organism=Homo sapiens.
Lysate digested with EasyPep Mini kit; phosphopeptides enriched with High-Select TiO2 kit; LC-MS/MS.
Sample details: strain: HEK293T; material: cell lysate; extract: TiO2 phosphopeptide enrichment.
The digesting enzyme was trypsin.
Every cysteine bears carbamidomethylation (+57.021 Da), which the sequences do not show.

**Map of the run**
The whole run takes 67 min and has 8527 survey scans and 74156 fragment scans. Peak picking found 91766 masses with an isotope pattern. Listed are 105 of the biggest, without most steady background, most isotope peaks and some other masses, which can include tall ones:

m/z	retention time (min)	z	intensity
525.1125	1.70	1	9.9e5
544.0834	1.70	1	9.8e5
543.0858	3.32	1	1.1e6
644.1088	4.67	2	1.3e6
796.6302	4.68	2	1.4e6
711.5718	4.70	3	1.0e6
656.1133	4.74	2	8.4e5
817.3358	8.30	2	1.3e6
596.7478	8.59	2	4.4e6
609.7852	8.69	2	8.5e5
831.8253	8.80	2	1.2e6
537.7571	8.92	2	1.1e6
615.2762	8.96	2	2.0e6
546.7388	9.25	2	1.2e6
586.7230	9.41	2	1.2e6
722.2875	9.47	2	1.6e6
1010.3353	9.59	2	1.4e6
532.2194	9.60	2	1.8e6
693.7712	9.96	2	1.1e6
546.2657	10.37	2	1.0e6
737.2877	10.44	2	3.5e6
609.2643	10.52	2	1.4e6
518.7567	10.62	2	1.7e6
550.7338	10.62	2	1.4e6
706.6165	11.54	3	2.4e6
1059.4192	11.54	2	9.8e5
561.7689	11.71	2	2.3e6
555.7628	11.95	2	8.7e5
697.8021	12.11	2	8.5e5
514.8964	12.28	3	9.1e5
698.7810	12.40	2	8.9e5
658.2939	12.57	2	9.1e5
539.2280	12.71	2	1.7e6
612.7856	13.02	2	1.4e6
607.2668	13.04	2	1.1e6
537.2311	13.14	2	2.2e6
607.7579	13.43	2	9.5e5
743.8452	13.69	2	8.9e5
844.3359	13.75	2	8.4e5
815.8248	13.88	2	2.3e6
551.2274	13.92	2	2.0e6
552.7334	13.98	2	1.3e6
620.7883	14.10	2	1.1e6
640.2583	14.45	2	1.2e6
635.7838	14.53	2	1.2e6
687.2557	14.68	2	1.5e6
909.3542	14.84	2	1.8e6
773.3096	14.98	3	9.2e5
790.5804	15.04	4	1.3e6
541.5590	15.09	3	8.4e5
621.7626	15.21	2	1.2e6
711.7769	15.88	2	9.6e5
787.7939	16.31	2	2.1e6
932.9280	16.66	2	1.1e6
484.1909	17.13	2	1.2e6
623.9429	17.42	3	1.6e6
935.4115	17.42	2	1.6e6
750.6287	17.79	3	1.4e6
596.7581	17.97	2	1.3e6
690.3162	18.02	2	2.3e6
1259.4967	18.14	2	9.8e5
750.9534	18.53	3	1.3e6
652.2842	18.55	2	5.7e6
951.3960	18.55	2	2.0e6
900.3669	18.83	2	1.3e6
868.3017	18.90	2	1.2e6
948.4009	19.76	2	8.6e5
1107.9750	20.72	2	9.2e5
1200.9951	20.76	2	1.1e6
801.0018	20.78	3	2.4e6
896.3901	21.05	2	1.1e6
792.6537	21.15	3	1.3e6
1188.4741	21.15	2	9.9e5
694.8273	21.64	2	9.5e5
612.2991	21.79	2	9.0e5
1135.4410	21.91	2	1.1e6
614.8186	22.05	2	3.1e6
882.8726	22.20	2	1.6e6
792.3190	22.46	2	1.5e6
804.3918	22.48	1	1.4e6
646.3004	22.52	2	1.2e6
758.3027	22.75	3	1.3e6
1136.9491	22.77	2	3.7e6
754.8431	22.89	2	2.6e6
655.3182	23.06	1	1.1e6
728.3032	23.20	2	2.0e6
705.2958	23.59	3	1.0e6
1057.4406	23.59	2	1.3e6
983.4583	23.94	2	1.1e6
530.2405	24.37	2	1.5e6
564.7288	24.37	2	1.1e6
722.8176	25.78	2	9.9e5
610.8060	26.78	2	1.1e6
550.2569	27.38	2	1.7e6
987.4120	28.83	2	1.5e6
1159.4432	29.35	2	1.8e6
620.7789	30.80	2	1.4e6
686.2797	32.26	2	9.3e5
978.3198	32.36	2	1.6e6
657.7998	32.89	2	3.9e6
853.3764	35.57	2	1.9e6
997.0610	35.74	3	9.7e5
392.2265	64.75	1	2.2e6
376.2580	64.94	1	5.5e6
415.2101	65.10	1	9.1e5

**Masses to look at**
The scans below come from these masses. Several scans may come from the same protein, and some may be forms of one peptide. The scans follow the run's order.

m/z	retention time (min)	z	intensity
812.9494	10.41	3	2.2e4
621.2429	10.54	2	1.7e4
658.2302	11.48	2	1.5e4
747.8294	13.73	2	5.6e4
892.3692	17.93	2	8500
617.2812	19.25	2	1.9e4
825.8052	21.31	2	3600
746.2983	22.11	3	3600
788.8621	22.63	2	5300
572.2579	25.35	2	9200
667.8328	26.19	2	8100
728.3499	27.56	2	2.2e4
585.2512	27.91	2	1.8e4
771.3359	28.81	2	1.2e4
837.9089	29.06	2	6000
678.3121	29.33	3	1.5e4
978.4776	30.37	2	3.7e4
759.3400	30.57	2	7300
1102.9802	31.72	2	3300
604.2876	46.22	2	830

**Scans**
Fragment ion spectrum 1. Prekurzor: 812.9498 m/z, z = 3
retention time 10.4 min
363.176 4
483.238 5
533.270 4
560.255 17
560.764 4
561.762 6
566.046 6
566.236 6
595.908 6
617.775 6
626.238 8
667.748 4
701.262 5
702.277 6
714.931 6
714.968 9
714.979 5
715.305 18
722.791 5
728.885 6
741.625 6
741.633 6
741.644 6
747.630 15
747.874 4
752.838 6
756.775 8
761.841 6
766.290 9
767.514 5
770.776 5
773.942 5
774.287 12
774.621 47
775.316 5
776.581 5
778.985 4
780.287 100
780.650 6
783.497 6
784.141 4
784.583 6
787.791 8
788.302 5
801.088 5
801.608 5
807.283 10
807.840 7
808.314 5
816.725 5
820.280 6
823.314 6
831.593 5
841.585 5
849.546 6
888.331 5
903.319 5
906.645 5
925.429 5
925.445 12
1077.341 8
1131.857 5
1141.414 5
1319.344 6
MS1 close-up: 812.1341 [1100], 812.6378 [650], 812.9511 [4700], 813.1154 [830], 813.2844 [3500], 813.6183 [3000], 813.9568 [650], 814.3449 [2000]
Assignment: RQSSS[+79.9663]S[+79.9663]AGDS[+79.9663]DGEREDSAAER [20%] / RQS[+79.9663]SSS[+79.9663]AGDS[+79.9663]DGEREDSAAER [20%] / RQSS[+79.9663]SS[+79.9663]AGDS[+79.9663]DGEREDSAAER [15%] / RQSS[+79.9663]S[+79.9663]SAGDS[+79.9663]DGEREDSAAER [10%]
Peak labels (top candidate): 533.270: y5, 560.255: y10 2+, 617.775: y11 2+, 701.262: y12 2+, 626.238: b5, 1131.857: b20 2+, 766.290: b7-H3PO4, 823.314: b8-H3PO4, 780.287: precursor-H3PO4 3+, 807.283: precursor-NH3 3+

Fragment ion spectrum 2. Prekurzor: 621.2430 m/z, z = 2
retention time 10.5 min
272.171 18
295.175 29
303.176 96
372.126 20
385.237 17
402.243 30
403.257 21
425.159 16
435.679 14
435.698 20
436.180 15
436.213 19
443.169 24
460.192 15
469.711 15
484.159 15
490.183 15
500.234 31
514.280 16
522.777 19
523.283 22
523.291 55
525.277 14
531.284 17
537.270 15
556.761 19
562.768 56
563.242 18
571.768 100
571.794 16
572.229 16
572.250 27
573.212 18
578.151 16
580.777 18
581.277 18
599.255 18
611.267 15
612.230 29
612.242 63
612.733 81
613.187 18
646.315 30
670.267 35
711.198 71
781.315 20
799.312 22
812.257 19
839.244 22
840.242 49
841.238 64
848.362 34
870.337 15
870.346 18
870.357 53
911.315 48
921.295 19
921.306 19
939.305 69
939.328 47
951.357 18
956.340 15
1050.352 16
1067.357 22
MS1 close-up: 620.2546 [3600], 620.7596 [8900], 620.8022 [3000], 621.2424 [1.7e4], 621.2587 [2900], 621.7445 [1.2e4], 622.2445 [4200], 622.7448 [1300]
Assignment: none found

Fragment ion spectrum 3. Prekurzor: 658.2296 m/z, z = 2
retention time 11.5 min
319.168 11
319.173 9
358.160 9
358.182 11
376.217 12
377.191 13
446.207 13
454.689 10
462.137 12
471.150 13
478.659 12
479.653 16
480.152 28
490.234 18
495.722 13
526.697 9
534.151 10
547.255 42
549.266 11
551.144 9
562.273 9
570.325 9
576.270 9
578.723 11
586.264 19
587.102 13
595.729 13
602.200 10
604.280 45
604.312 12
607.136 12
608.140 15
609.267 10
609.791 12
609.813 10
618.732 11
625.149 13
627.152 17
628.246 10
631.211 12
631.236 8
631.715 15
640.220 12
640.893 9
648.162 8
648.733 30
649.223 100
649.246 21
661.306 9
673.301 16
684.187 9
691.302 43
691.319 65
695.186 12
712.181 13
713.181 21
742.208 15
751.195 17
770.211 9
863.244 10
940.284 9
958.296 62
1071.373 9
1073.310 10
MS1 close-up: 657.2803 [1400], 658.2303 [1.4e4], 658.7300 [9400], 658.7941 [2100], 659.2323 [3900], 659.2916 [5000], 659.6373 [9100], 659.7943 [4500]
Assignment: RGFEGS[+79.9663]CS[+79.9663]QK [90%]
Peak labels: 602.200: y4, 490.234: b4, 547.255: b5, 751.195: y5-H2O, 1071.373: b9-H3PO4, 649.223: precursor-H2O 2+

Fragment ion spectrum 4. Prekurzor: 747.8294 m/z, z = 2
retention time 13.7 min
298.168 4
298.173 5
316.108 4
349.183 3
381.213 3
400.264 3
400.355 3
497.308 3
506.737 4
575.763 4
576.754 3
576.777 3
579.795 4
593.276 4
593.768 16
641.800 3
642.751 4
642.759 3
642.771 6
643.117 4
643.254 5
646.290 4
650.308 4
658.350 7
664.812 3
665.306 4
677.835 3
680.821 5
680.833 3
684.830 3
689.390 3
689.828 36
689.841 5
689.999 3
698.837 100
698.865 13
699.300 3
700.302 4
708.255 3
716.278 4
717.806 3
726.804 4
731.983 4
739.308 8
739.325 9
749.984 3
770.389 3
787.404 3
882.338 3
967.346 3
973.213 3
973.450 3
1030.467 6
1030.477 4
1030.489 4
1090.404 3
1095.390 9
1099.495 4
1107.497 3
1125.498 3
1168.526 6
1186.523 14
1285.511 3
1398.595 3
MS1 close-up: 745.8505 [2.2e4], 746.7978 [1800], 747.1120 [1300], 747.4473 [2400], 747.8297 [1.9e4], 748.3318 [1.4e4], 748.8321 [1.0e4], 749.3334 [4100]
Assignment: PLSS[+79.9663]GGEEEEKPR [80%] / PLS[+79.9663]SGGEEEEKPR [15%]
Peak labels (top candidate): 400.264: y3, 658.350: y5, 787.404: y6, 973.450: y8, 1030.477: y9, 642.759: y11 2+, 699.300: y12 2+, 298.173: b3, 708.255: b7, 1095.390: b10, 506.737: y9-H2O 2+, 1099.495: y10-H3PO4, 1186.523: y11-H3PO4, 593.768: y11-H3PO4 2+, 650.308: y12-H3PO4 2+, 739.325: b8-H3PO4, 1125.498: b11-H3PO4, 698.837: precursor-H3PO4 2+, 739.308: precursor-NH3 2+

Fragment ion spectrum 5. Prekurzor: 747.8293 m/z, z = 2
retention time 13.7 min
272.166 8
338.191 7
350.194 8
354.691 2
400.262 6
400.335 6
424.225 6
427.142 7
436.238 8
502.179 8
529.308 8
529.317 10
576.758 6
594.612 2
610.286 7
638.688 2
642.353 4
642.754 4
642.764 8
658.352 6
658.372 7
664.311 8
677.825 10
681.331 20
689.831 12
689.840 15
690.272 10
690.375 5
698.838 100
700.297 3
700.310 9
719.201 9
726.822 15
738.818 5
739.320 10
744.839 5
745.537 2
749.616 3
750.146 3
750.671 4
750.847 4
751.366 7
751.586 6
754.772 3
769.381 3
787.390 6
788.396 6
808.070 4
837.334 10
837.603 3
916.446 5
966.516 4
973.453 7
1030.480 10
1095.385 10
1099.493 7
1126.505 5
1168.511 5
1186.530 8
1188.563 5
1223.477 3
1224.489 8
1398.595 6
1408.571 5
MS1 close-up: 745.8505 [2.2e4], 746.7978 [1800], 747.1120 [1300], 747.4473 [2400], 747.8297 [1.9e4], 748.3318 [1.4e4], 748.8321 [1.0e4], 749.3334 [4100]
Assignment: PLSS[+79.9663]GGEEEEKPR [65%] / PLS[+79.9663]SGGEEEEKPR [35%]
Peak labels (top candidate): 400.262: y3, 529.308: y4, 658.352: y5, 787.390: y6, 916.446: y7, 973.453: y8, 1030.480: y9, 642.764: y11 2+, 1095.385: b10, 1223.477: b11, 769.381: y6-H2O, 1099.493: y10-H3PO4, 1186.530: y11-H3PO4, 424.225: b5-H3PO4, 610.286: b7-H3PO4, 698.838: precursor-H3PO4 2+, 738.818: precursor-H2O 2+, 739.320: precursor-NH3 2+

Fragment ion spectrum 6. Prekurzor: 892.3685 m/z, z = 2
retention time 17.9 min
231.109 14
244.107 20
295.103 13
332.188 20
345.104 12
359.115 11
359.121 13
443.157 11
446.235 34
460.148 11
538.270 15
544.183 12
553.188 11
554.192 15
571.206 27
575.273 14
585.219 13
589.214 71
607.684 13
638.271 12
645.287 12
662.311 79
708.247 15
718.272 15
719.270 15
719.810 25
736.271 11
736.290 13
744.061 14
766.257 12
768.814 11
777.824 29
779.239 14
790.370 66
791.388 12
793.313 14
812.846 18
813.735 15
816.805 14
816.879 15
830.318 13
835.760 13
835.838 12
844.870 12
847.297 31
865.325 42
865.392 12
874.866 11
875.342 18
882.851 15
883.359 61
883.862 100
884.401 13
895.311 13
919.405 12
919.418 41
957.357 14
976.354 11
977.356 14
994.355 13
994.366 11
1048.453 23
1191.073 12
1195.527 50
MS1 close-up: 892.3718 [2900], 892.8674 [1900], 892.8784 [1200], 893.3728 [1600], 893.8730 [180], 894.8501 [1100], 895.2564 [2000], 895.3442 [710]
Assignment: TEDGGEFEEGASENNAK [99%]
Peak labels: 332.188: y3, 446.235: y4, 575.273: y5, 662.311: y6, 790.370: y8, 919.418: y9, 1048.453: y10, 1195.527: y11, 719.810: y14 2+, 589.214: b6, 736.271: b7, 865.325: b8, 994.366: b9, 645.287: y6-NH3, 768.814: y15-NH3 2+, 571.206: b6-H2O, 718.272: b7-H2O, 847.297: b8-H2O, 976.354: b9-H2O, 883.359: precursor-H2O 2+, 883.862: precursor-NH3 2+, 359.121: int EDGG

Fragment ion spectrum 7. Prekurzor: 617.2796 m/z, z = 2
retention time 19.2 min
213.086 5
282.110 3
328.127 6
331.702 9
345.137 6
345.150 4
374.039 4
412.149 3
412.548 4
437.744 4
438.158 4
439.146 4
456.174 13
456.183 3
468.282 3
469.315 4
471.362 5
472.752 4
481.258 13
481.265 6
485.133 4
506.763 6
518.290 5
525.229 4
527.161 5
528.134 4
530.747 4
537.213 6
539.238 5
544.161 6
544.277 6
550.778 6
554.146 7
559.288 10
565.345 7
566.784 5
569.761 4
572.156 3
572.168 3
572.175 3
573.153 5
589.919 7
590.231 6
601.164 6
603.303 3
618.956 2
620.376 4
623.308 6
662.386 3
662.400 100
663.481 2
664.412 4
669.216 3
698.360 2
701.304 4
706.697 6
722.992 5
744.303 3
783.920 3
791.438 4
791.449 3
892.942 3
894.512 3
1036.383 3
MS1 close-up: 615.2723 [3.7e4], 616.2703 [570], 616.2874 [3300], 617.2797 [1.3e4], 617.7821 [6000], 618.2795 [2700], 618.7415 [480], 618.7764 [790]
Assignment: SSST[+79.9663]EPPPPVR [55%] / SSS[+79.9663]TEPPPPVR [40%]
Peak labels (top candidate): 565.345: y5, 662.400: y6, 331.702: y6 2+, 791.438: y7, 572.156: b5, 669.216: b6, 437.744: y8-H3PO4 2+, 481.258: y9-H3PO4 2+, 345.137: b4-H3PO4, 554.146: b5-H2O, 544.161: a5

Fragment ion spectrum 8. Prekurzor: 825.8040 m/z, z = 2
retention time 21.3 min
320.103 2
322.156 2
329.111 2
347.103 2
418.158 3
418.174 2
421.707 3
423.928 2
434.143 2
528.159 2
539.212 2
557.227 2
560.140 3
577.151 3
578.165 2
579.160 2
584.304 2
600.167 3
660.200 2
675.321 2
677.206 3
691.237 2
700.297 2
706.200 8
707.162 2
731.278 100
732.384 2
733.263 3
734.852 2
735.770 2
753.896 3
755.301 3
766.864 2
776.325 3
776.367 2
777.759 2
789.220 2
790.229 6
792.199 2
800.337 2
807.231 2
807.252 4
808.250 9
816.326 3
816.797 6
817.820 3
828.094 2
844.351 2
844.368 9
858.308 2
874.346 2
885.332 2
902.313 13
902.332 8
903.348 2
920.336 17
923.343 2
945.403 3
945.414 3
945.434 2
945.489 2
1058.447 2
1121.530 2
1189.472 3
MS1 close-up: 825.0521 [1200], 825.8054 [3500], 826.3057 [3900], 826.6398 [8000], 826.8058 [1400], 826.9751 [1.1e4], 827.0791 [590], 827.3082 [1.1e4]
Assignment: CGEDDETIPSEY[+79.9663]R [95%]
Peak labels: 731.278: y5, 844.368: y6, 945.403: y7, 1189.472: y9, 347.103: b3, 577.151: b5, 706.200: b6, 807.252: b7, 920.336: b8, 902.313: b8-H2O, 816.797: precursor-H2O 2+

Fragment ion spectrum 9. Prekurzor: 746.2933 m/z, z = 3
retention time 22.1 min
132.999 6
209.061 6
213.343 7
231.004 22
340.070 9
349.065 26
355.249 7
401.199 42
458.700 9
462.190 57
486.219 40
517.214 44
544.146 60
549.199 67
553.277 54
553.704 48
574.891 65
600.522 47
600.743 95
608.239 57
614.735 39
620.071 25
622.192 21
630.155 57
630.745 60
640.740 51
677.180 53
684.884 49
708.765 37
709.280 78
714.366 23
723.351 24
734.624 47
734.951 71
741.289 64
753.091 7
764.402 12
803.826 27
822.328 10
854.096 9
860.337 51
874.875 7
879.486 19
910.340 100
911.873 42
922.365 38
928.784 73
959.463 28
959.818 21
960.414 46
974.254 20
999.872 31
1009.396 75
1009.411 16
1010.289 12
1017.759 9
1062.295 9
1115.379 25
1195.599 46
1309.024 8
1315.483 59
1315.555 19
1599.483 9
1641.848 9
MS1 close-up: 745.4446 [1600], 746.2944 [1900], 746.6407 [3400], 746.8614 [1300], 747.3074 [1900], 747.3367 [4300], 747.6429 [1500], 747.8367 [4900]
Assignment: DSTSQHDDDNISTTS[+79.9663]GFSSR [55%] / DSTSQHDDDNISTT[+79.9663]SGFSSR [25%]
Peak labels (top candidate): 553.277: y5, 922.365: y8, 1009.396: y9, 1115.379: b10, 614.735: b11 2+, 1315.483: b12, 723.351: y7-H3PO4, 874.875: y16-H3PO4 2+, 549.199: b10-H2O 2+, 822.328: b16-H3PO4 2+

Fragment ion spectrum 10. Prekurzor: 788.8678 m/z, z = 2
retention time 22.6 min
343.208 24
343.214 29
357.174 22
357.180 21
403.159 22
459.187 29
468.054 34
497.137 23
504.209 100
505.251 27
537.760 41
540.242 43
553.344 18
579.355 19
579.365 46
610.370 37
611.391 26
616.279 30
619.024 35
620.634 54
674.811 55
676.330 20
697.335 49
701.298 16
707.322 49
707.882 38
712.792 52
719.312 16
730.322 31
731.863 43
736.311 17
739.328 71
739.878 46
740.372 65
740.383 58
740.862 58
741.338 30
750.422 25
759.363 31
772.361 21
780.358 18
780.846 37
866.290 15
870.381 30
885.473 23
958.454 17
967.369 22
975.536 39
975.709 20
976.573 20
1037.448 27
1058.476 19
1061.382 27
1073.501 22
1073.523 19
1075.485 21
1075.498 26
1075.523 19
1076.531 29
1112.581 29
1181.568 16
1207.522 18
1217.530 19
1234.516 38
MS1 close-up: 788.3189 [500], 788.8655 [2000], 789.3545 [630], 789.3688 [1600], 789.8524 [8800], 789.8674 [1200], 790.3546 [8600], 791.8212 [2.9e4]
Assignment: VEQM[+15.9949]PQAS[+79.9663]PGLAPR [99%]
Peak labels: 343.208: y3, 610.370: y6, 1073.523: y10, 674.811: y12 2+, 739.328: y13 2+, 357.174: b3, 504.209: b4, 967.369: b8, 1234.516: b11, 759.363: y7-H2O, 750.422: y8-H3PO4, 958.454: y9-H2O, 975.536: y10-H3PO4, 730.322: y13-H2O 2+, 739.878: precursor-H3PO4 2+, 780.358: precursor-NH3 2+, 740.383: precursor-H3PO4 2+ M+1

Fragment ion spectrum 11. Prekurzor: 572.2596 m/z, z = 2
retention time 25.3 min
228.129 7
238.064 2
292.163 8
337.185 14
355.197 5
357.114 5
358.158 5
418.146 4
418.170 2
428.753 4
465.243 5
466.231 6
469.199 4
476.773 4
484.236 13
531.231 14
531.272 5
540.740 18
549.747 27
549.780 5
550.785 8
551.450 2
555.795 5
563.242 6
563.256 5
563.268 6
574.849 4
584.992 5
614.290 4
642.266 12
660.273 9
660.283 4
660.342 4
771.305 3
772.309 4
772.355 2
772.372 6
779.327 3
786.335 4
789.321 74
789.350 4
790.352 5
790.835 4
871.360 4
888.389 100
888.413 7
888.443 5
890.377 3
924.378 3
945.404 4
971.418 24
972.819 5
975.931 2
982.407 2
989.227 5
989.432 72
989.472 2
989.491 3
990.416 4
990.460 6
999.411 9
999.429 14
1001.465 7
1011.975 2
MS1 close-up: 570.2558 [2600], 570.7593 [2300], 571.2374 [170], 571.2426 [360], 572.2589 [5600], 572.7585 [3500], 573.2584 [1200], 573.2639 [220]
Assignment: SPGLEELY[+79.9663]R [98%]
Peak labels: 418.146: y2, 531.231: y3, 660.273: y4, 789.321: y5, 355.197: b4, 484.236: b5, 642.266: y4-H2O, 771.305: y5-H2O, 337.185: b4-H2O, 466.231: b5-H2O, 563.256: precursor-H2O 2+

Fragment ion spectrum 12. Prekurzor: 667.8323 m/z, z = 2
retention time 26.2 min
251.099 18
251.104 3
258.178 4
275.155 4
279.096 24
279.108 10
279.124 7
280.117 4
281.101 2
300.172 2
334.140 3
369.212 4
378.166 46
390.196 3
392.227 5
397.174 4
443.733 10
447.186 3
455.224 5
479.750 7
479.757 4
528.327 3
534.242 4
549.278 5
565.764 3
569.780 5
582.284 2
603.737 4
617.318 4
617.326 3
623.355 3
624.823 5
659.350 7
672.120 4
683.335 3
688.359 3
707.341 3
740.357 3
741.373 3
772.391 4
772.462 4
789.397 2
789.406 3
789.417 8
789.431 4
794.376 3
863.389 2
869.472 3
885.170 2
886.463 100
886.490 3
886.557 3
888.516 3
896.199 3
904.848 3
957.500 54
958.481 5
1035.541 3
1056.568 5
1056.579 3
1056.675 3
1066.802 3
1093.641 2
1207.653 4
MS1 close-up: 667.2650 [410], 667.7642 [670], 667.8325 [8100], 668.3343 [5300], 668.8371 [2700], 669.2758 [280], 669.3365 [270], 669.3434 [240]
Assignment: DYVAPTANLDQK [99%]
Peak labels: 390.196: y3, 617.326: y5, 688.359: y6, 789.406: y7, 886.463: y8, 443.733: y8 2+, 957.500: y9, 1056.568: y10, 279.096: b2, 378.166: b3, 772.391: y7-NH3, 251.104: a2, 369.212: int VAPT

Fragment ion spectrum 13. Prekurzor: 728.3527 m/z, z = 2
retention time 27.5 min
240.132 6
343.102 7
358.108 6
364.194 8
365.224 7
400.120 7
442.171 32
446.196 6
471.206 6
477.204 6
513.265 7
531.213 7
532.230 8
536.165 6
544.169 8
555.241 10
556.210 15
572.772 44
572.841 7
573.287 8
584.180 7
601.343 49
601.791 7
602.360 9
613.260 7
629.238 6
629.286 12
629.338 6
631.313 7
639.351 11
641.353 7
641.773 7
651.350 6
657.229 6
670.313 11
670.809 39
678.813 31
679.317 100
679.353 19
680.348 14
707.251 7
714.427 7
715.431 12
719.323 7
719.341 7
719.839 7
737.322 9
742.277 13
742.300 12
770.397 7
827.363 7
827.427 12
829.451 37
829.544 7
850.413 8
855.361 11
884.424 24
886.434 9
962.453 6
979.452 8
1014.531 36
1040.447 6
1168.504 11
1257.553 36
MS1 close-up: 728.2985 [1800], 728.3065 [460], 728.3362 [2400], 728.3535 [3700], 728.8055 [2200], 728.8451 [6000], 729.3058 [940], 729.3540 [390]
Assignment: VVY[+79.9663]GGADIGQQIR [99%]
Peak labels: 601.343: y5, 714.427: y6, 829.451: y7, 1014.531: y10, 1257.553: y11, 629.286: y11 2+, 678.813: y12 2+, 442.171: b3, 556.210: b5, 742.277: b7, 855.361: b8, 1040.447: b10, 1168.504: b11, 670.313: y12-NH3 2+, 827.363: a8, 679.353: precursor-H3PO4 2+, 719.341: precursor-H2O 2+, 719.839: precursor-NH3 2+

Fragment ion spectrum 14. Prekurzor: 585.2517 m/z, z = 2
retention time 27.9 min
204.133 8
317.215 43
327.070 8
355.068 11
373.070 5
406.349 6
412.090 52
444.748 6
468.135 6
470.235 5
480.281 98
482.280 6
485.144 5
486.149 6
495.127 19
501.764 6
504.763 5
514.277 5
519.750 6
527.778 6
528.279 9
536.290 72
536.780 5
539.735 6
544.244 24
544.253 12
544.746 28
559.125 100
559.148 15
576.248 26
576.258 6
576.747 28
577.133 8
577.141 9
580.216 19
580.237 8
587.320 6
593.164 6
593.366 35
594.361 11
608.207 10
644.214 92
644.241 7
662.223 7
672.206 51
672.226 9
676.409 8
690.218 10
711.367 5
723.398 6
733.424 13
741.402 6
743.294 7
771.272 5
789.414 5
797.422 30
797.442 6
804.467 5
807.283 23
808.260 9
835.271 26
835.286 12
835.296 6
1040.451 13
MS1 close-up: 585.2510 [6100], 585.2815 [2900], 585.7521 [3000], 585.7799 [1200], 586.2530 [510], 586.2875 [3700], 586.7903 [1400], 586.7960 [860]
Assignment: EY[+79.9663]GM[+15.9949]IYLGK [99%]
Peak labels: 204.133: y2, 317.215: y3, 480.281: y4, 593.366: y5, 797.422: y7, 1040.451: y8, 577.133: b4, 690.218: b5, 733.424: y7-CH4SO, 355.068: b2-H2O, 412.090: b3-H2O, 559.125: b4-H2O, 672.206: b5-H2O, 835.271: b6-H2O, 662.223: a5, 576.248: precursor-H2O 2+, 576.747: precursor-H2O 2+ M+1

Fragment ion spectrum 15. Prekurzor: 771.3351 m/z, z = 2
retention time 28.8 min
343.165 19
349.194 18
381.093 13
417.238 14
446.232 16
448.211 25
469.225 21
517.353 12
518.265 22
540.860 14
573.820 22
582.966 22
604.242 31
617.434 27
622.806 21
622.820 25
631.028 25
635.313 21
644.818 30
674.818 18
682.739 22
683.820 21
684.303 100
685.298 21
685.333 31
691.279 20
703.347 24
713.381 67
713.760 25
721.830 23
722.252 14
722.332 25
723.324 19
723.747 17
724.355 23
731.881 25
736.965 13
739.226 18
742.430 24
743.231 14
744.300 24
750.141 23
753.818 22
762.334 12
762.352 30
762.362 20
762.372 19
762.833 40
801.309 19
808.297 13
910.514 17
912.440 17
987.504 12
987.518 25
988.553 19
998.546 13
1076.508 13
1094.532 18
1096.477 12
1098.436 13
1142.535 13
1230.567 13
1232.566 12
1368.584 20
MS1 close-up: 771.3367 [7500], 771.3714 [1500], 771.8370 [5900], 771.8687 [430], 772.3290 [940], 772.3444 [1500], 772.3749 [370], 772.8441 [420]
Assignment: SSHY[+79.9663]DELLAAEAR [85%]
Peak labels: 446.232: y4, 987.504: y9, 684.303: y11 2+, 762.334: precursor-H2O 2+, 762.833: precursor-NH3 2+

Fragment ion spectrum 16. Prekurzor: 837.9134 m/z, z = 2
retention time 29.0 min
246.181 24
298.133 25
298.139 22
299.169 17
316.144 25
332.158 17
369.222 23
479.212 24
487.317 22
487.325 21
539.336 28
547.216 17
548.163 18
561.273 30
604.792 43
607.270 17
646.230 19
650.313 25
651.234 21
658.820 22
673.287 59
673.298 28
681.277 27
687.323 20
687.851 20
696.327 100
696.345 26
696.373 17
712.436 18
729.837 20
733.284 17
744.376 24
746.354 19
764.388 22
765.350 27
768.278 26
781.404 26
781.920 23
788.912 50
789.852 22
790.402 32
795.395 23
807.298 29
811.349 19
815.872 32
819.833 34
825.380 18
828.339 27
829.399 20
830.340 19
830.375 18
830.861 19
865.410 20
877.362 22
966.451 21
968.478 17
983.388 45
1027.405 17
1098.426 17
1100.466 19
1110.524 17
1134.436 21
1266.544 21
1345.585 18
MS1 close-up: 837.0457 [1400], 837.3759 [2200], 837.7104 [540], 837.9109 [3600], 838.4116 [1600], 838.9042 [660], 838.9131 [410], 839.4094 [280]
Assignment: SPVPSPGSSS[+79.9663]PQLQVK [60%] / SPVPSPGSS[+79.9663]SPQLQVK [20%]
Peak labels (top candidate): 246.181: y2, 487.325: y4, 712.436: y6, 966.451: y8, 1110.524: y10, 696.327: y13 2+, 687.323: y13-H2O 2+, 865.410: b10-H3PO4, 788.912: precursor-H3PO4 2+, 829.399: precursor-NH3 2+

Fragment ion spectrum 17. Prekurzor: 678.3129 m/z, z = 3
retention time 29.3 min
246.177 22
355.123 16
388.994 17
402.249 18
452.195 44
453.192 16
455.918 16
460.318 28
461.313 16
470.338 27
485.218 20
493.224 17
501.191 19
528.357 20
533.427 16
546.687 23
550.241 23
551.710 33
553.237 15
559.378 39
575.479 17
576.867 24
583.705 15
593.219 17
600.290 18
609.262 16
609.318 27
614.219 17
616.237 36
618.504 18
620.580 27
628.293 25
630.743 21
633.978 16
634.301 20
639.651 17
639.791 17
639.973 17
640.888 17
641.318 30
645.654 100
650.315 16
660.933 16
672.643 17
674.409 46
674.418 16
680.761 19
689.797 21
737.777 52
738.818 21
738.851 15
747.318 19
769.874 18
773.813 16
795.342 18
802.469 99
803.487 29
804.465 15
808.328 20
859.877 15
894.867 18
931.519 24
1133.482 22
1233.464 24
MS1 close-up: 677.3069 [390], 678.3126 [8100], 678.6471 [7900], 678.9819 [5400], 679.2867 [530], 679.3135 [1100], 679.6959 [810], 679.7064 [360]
Assignment: AAHVPENS[+79.9663]DTEQDVLTVK [70%]
Peak labels: 246.177: y2, 460.318: y4, 559.378: y5, 674.409: y6, 802.469: y7, 931.519: y8, 501.191: b9 2+, 551.710: b10 2+, 616.237: b11 2+, 737.777: b13 2+, 452.195: b9-H3PO4 2+, 1133.482: b11-H3PO4, 645.654: precursor-H3PO4 3+, 672.643: precursor-NH3 3+

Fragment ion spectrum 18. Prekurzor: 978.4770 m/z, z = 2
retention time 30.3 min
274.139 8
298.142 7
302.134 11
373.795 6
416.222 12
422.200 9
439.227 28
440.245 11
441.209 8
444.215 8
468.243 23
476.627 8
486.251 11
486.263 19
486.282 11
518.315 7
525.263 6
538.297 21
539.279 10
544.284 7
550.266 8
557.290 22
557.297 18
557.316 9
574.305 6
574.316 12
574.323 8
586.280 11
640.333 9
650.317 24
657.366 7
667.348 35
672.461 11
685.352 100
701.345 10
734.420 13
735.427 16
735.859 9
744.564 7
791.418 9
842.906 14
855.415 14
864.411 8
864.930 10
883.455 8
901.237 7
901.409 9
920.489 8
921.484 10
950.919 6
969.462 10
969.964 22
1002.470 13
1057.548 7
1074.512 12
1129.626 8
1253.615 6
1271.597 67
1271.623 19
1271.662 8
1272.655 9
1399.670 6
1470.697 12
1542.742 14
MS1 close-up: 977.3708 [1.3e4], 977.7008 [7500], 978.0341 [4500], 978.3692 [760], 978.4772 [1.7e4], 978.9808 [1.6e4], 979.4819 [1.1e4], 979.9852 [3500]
Assignment: IDSVAAQPTATS[+79.9663]PVVYTR [95%]
Peak labels: 439.227: y3, 538.297: y4, 734.420: y6, 901.409: y7, 1002.470: y8, 1271.597: y11, 1399.670: y12, 1470.697: y13, 735.859: y13 2+, 864.411: y16 2+, 486.251: b5, 557.290: b6, 685.352: b7, 883.455: b9, 422.200: y3-NH3, 1253.615: y11-H2O, 855.415: y16-H2O 2+, 298.142: b3-H2O, 468.243: b5-H2O, 539.279: b6-H2O, 667.348: b7-H2O, 969.462: precursor-H2O 2+, 969.964: precursor-NH3 2+, 274.139: int TAT, 302.134: int DSV

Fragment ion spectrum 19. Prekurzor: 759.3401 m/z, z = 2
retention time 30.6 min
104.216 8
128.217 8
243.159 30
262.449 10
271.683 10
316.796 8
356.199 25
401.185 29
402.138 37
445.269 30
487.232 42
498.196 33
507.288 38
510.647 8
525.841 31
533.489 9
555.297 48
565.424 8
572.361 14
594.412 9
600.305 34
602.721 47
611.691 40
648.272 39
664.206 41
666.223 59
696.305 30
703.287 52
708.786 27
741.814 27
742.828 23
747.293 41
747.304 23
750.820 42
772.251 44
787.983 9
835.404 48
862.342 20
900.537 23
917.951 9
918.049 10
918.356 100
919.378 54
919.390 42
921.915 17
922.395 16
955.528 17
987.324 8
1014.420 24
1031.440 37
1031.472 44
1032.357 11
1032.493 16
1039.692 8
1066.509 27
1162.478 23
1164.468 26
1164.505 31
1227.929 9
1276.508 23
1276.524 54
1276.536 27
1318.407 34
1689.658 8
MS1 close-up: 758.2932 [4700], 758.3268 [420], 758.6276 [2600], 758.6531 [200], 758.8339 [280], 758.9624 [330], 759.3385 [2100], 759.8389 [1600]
Assignment: IQNMLGNY[+79.9663]EEVK [99%]
Peak labels: 747.293: y5, 918.356: y7, 1031.440: y8, 1162.478: y9, 1276.524: y10, 487.232: b4, 750.820: precursor-NH3 2+

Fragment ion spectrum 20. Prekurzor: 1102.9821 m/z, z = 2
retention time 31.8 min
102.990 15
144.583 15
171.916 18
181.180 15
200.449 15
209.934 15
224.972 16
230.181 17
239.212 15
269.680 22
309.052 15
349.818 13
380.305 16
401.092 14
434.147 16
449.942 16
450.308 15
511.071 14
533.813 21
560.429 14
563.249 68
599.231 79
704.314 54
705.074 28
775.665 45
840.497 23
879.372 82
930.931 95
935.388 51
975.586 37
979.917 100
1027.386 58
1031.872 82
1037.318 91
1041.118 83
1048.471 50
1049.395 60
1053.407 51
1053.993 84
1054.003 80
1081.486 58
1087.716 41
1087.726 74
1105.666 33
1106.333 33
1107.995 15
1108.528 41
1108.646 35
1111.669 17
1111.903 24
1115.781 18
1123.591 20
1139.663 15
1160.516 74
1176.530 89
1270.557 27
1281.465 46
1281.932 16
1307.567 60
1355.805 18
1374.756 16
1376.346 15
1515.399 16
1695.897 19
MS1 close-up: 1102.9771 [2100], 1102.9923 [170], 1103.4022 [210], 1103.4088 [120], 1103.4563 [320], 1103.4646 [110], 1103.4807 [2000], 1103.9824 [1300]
Assignment: APEEGDAEVMQLGSSS[+79.9663]PPPAR [60%] / APEEGDAEVMQLGSS[+79.9663]SPPPAR [20%] / APEEGDAEVMQLGS[+79.9663]SSPPPAR [10%]
Peak labels (top candidate): 704.314: y6, 935.388: y9, 1048.471: y10, 1176.530: y11, 1307.567: y12, 599.231: b6, 1270.557: b12, 1053.993: precursor-H3PO4 2+

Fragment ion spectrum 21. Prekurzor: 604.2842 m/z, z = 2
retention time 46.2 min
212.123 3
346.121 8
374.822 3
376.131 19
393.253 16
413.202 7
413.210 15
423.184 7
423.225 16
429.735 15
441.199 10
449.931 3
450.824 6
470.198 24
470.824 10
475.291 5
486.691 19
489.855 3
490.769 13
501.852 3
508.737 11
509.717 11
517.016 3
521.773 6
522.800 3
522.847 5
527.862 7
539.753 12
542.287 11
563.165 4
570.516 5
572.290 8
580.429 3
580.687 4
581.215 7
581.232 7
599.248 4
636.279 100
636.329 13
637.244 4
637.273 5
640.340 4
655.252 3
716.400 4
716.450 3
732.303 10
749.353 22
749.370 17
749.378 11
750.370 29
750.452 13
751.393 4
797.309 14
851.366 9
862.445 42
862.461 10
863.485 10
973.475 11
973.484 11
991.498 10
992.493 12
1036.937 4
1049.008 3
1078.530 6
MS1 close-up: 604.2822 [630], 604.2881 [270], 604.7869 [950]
Assignment: ESELIY[+79.9663]VFK [99%]
Peak labels: 393.253: y3, 636.279: y4, 749.370: y5, 862.445: y6, 991.498: y7, 1078.530: y8, 346.121: b3, 572.290: b5, 973.484: y7-H2O, 441.199: b4-H2O, 797.309: b6-H2O, 599.248: int ELIY[+79.9663], 992.493: y7 M+1

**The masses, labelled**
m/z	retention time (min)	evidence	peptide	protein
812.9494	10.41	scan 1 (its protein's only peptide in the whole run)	RQSSS[+79.9663]S[+79.9663]AGDS[+79.9663]DGEREDSAAER (only a guess)	NAA38, if the peptide is right (rests on one peptide)
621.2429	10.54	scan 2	no label	-
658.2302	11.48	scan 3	RGFEGS[+79.9663]CS[+79.9663]QK	HTATSF1
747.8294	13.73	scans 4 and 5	PLSS[+79.9663]GGEEEEKPR (site uncertain)	CCAR2
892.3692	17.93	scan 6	TEDGGEFEEGASENNAK	HTATSF1
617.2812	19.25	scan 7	SSST[+79.9663]EPPPPVR (site uncertain)	CPSF7
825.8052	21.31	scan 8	CGEDDETIPSEY[+79.9663]R	CAST (or a close relative)
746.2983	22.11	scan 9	DSTSQHDDDNISTTS[+79.9663]GFSSR (uncertain)	NUP153, if the peptide is right
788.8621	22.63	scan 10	VEQM[+15.9949]PQAS[+79.9663]PGLAPR	MICALL1
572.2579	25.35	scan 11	SPGLEELY[+79.9663]R	CCAR2
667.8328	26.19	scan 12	DYVAPTANLDQK	SND1
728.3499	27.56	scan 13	VVY[+79.9663]GGADIGQQIR	DDX3X (or a close relative)
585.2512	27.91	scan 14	EY[+79.9663]GM[+15.9949]IYLGK	SND1
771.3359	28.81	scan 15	SSHY[+79.9663]DELLAAEAR	SND1
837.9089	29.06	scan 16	SPVPSPGSSS[+79.9663]PQLQVK (site uncertain)	MICALL1
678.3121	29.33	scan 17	AAHVPENS[+79.9663]DTEQDVLTVK (uncertain)	ZNF106, if the peptide is right
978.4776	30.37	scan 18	IDSVAAQPTATS[+79.9663]PVVYTR	NUP153
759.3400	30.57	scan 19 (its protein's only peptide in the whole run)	IQNMLGNY[+79.9663]EEVK	AFF1 (rests on one peptide)
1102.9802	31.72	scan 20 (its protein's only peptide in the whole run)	APEEGDAEVMQLGSSS[+79.9663]PPPAR (site uncertain)	PWWP2B (rests on one peptide)
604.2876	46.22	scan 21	ESELIY[+79.9663]VFK	MICALL1

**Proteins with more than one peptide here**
- Scans 3 and 6: 2 peptides of 17S U2 SnRNP complex component HTATSF1 (HTATSF1, O43719). These scans cover residues 434-450 and 474-483 of its 755 residues.
- Scans 4, 5 and 11: 2 peptides of Cell cycle and apoptosis regulator protein 2 (CCAR2, Q8N163). These scans cover residues 315-323 and 624-636 of its 923 residues.
- Scans 10, 16 and 21: 3 peptides of MICAL-like protein 1 (MICALL1, Q8N3F8). These scans cover residues 571-584, 612-627 and 739-747 of its 863 residues.
- Scans 12, 14 and 15: 3 peptides of Staphylococcal nuclease domain-containing protein 1 (SND1, Q7KZF4). These scans cover residues 108-116, 328-339 and 473-485 of its 910 residues.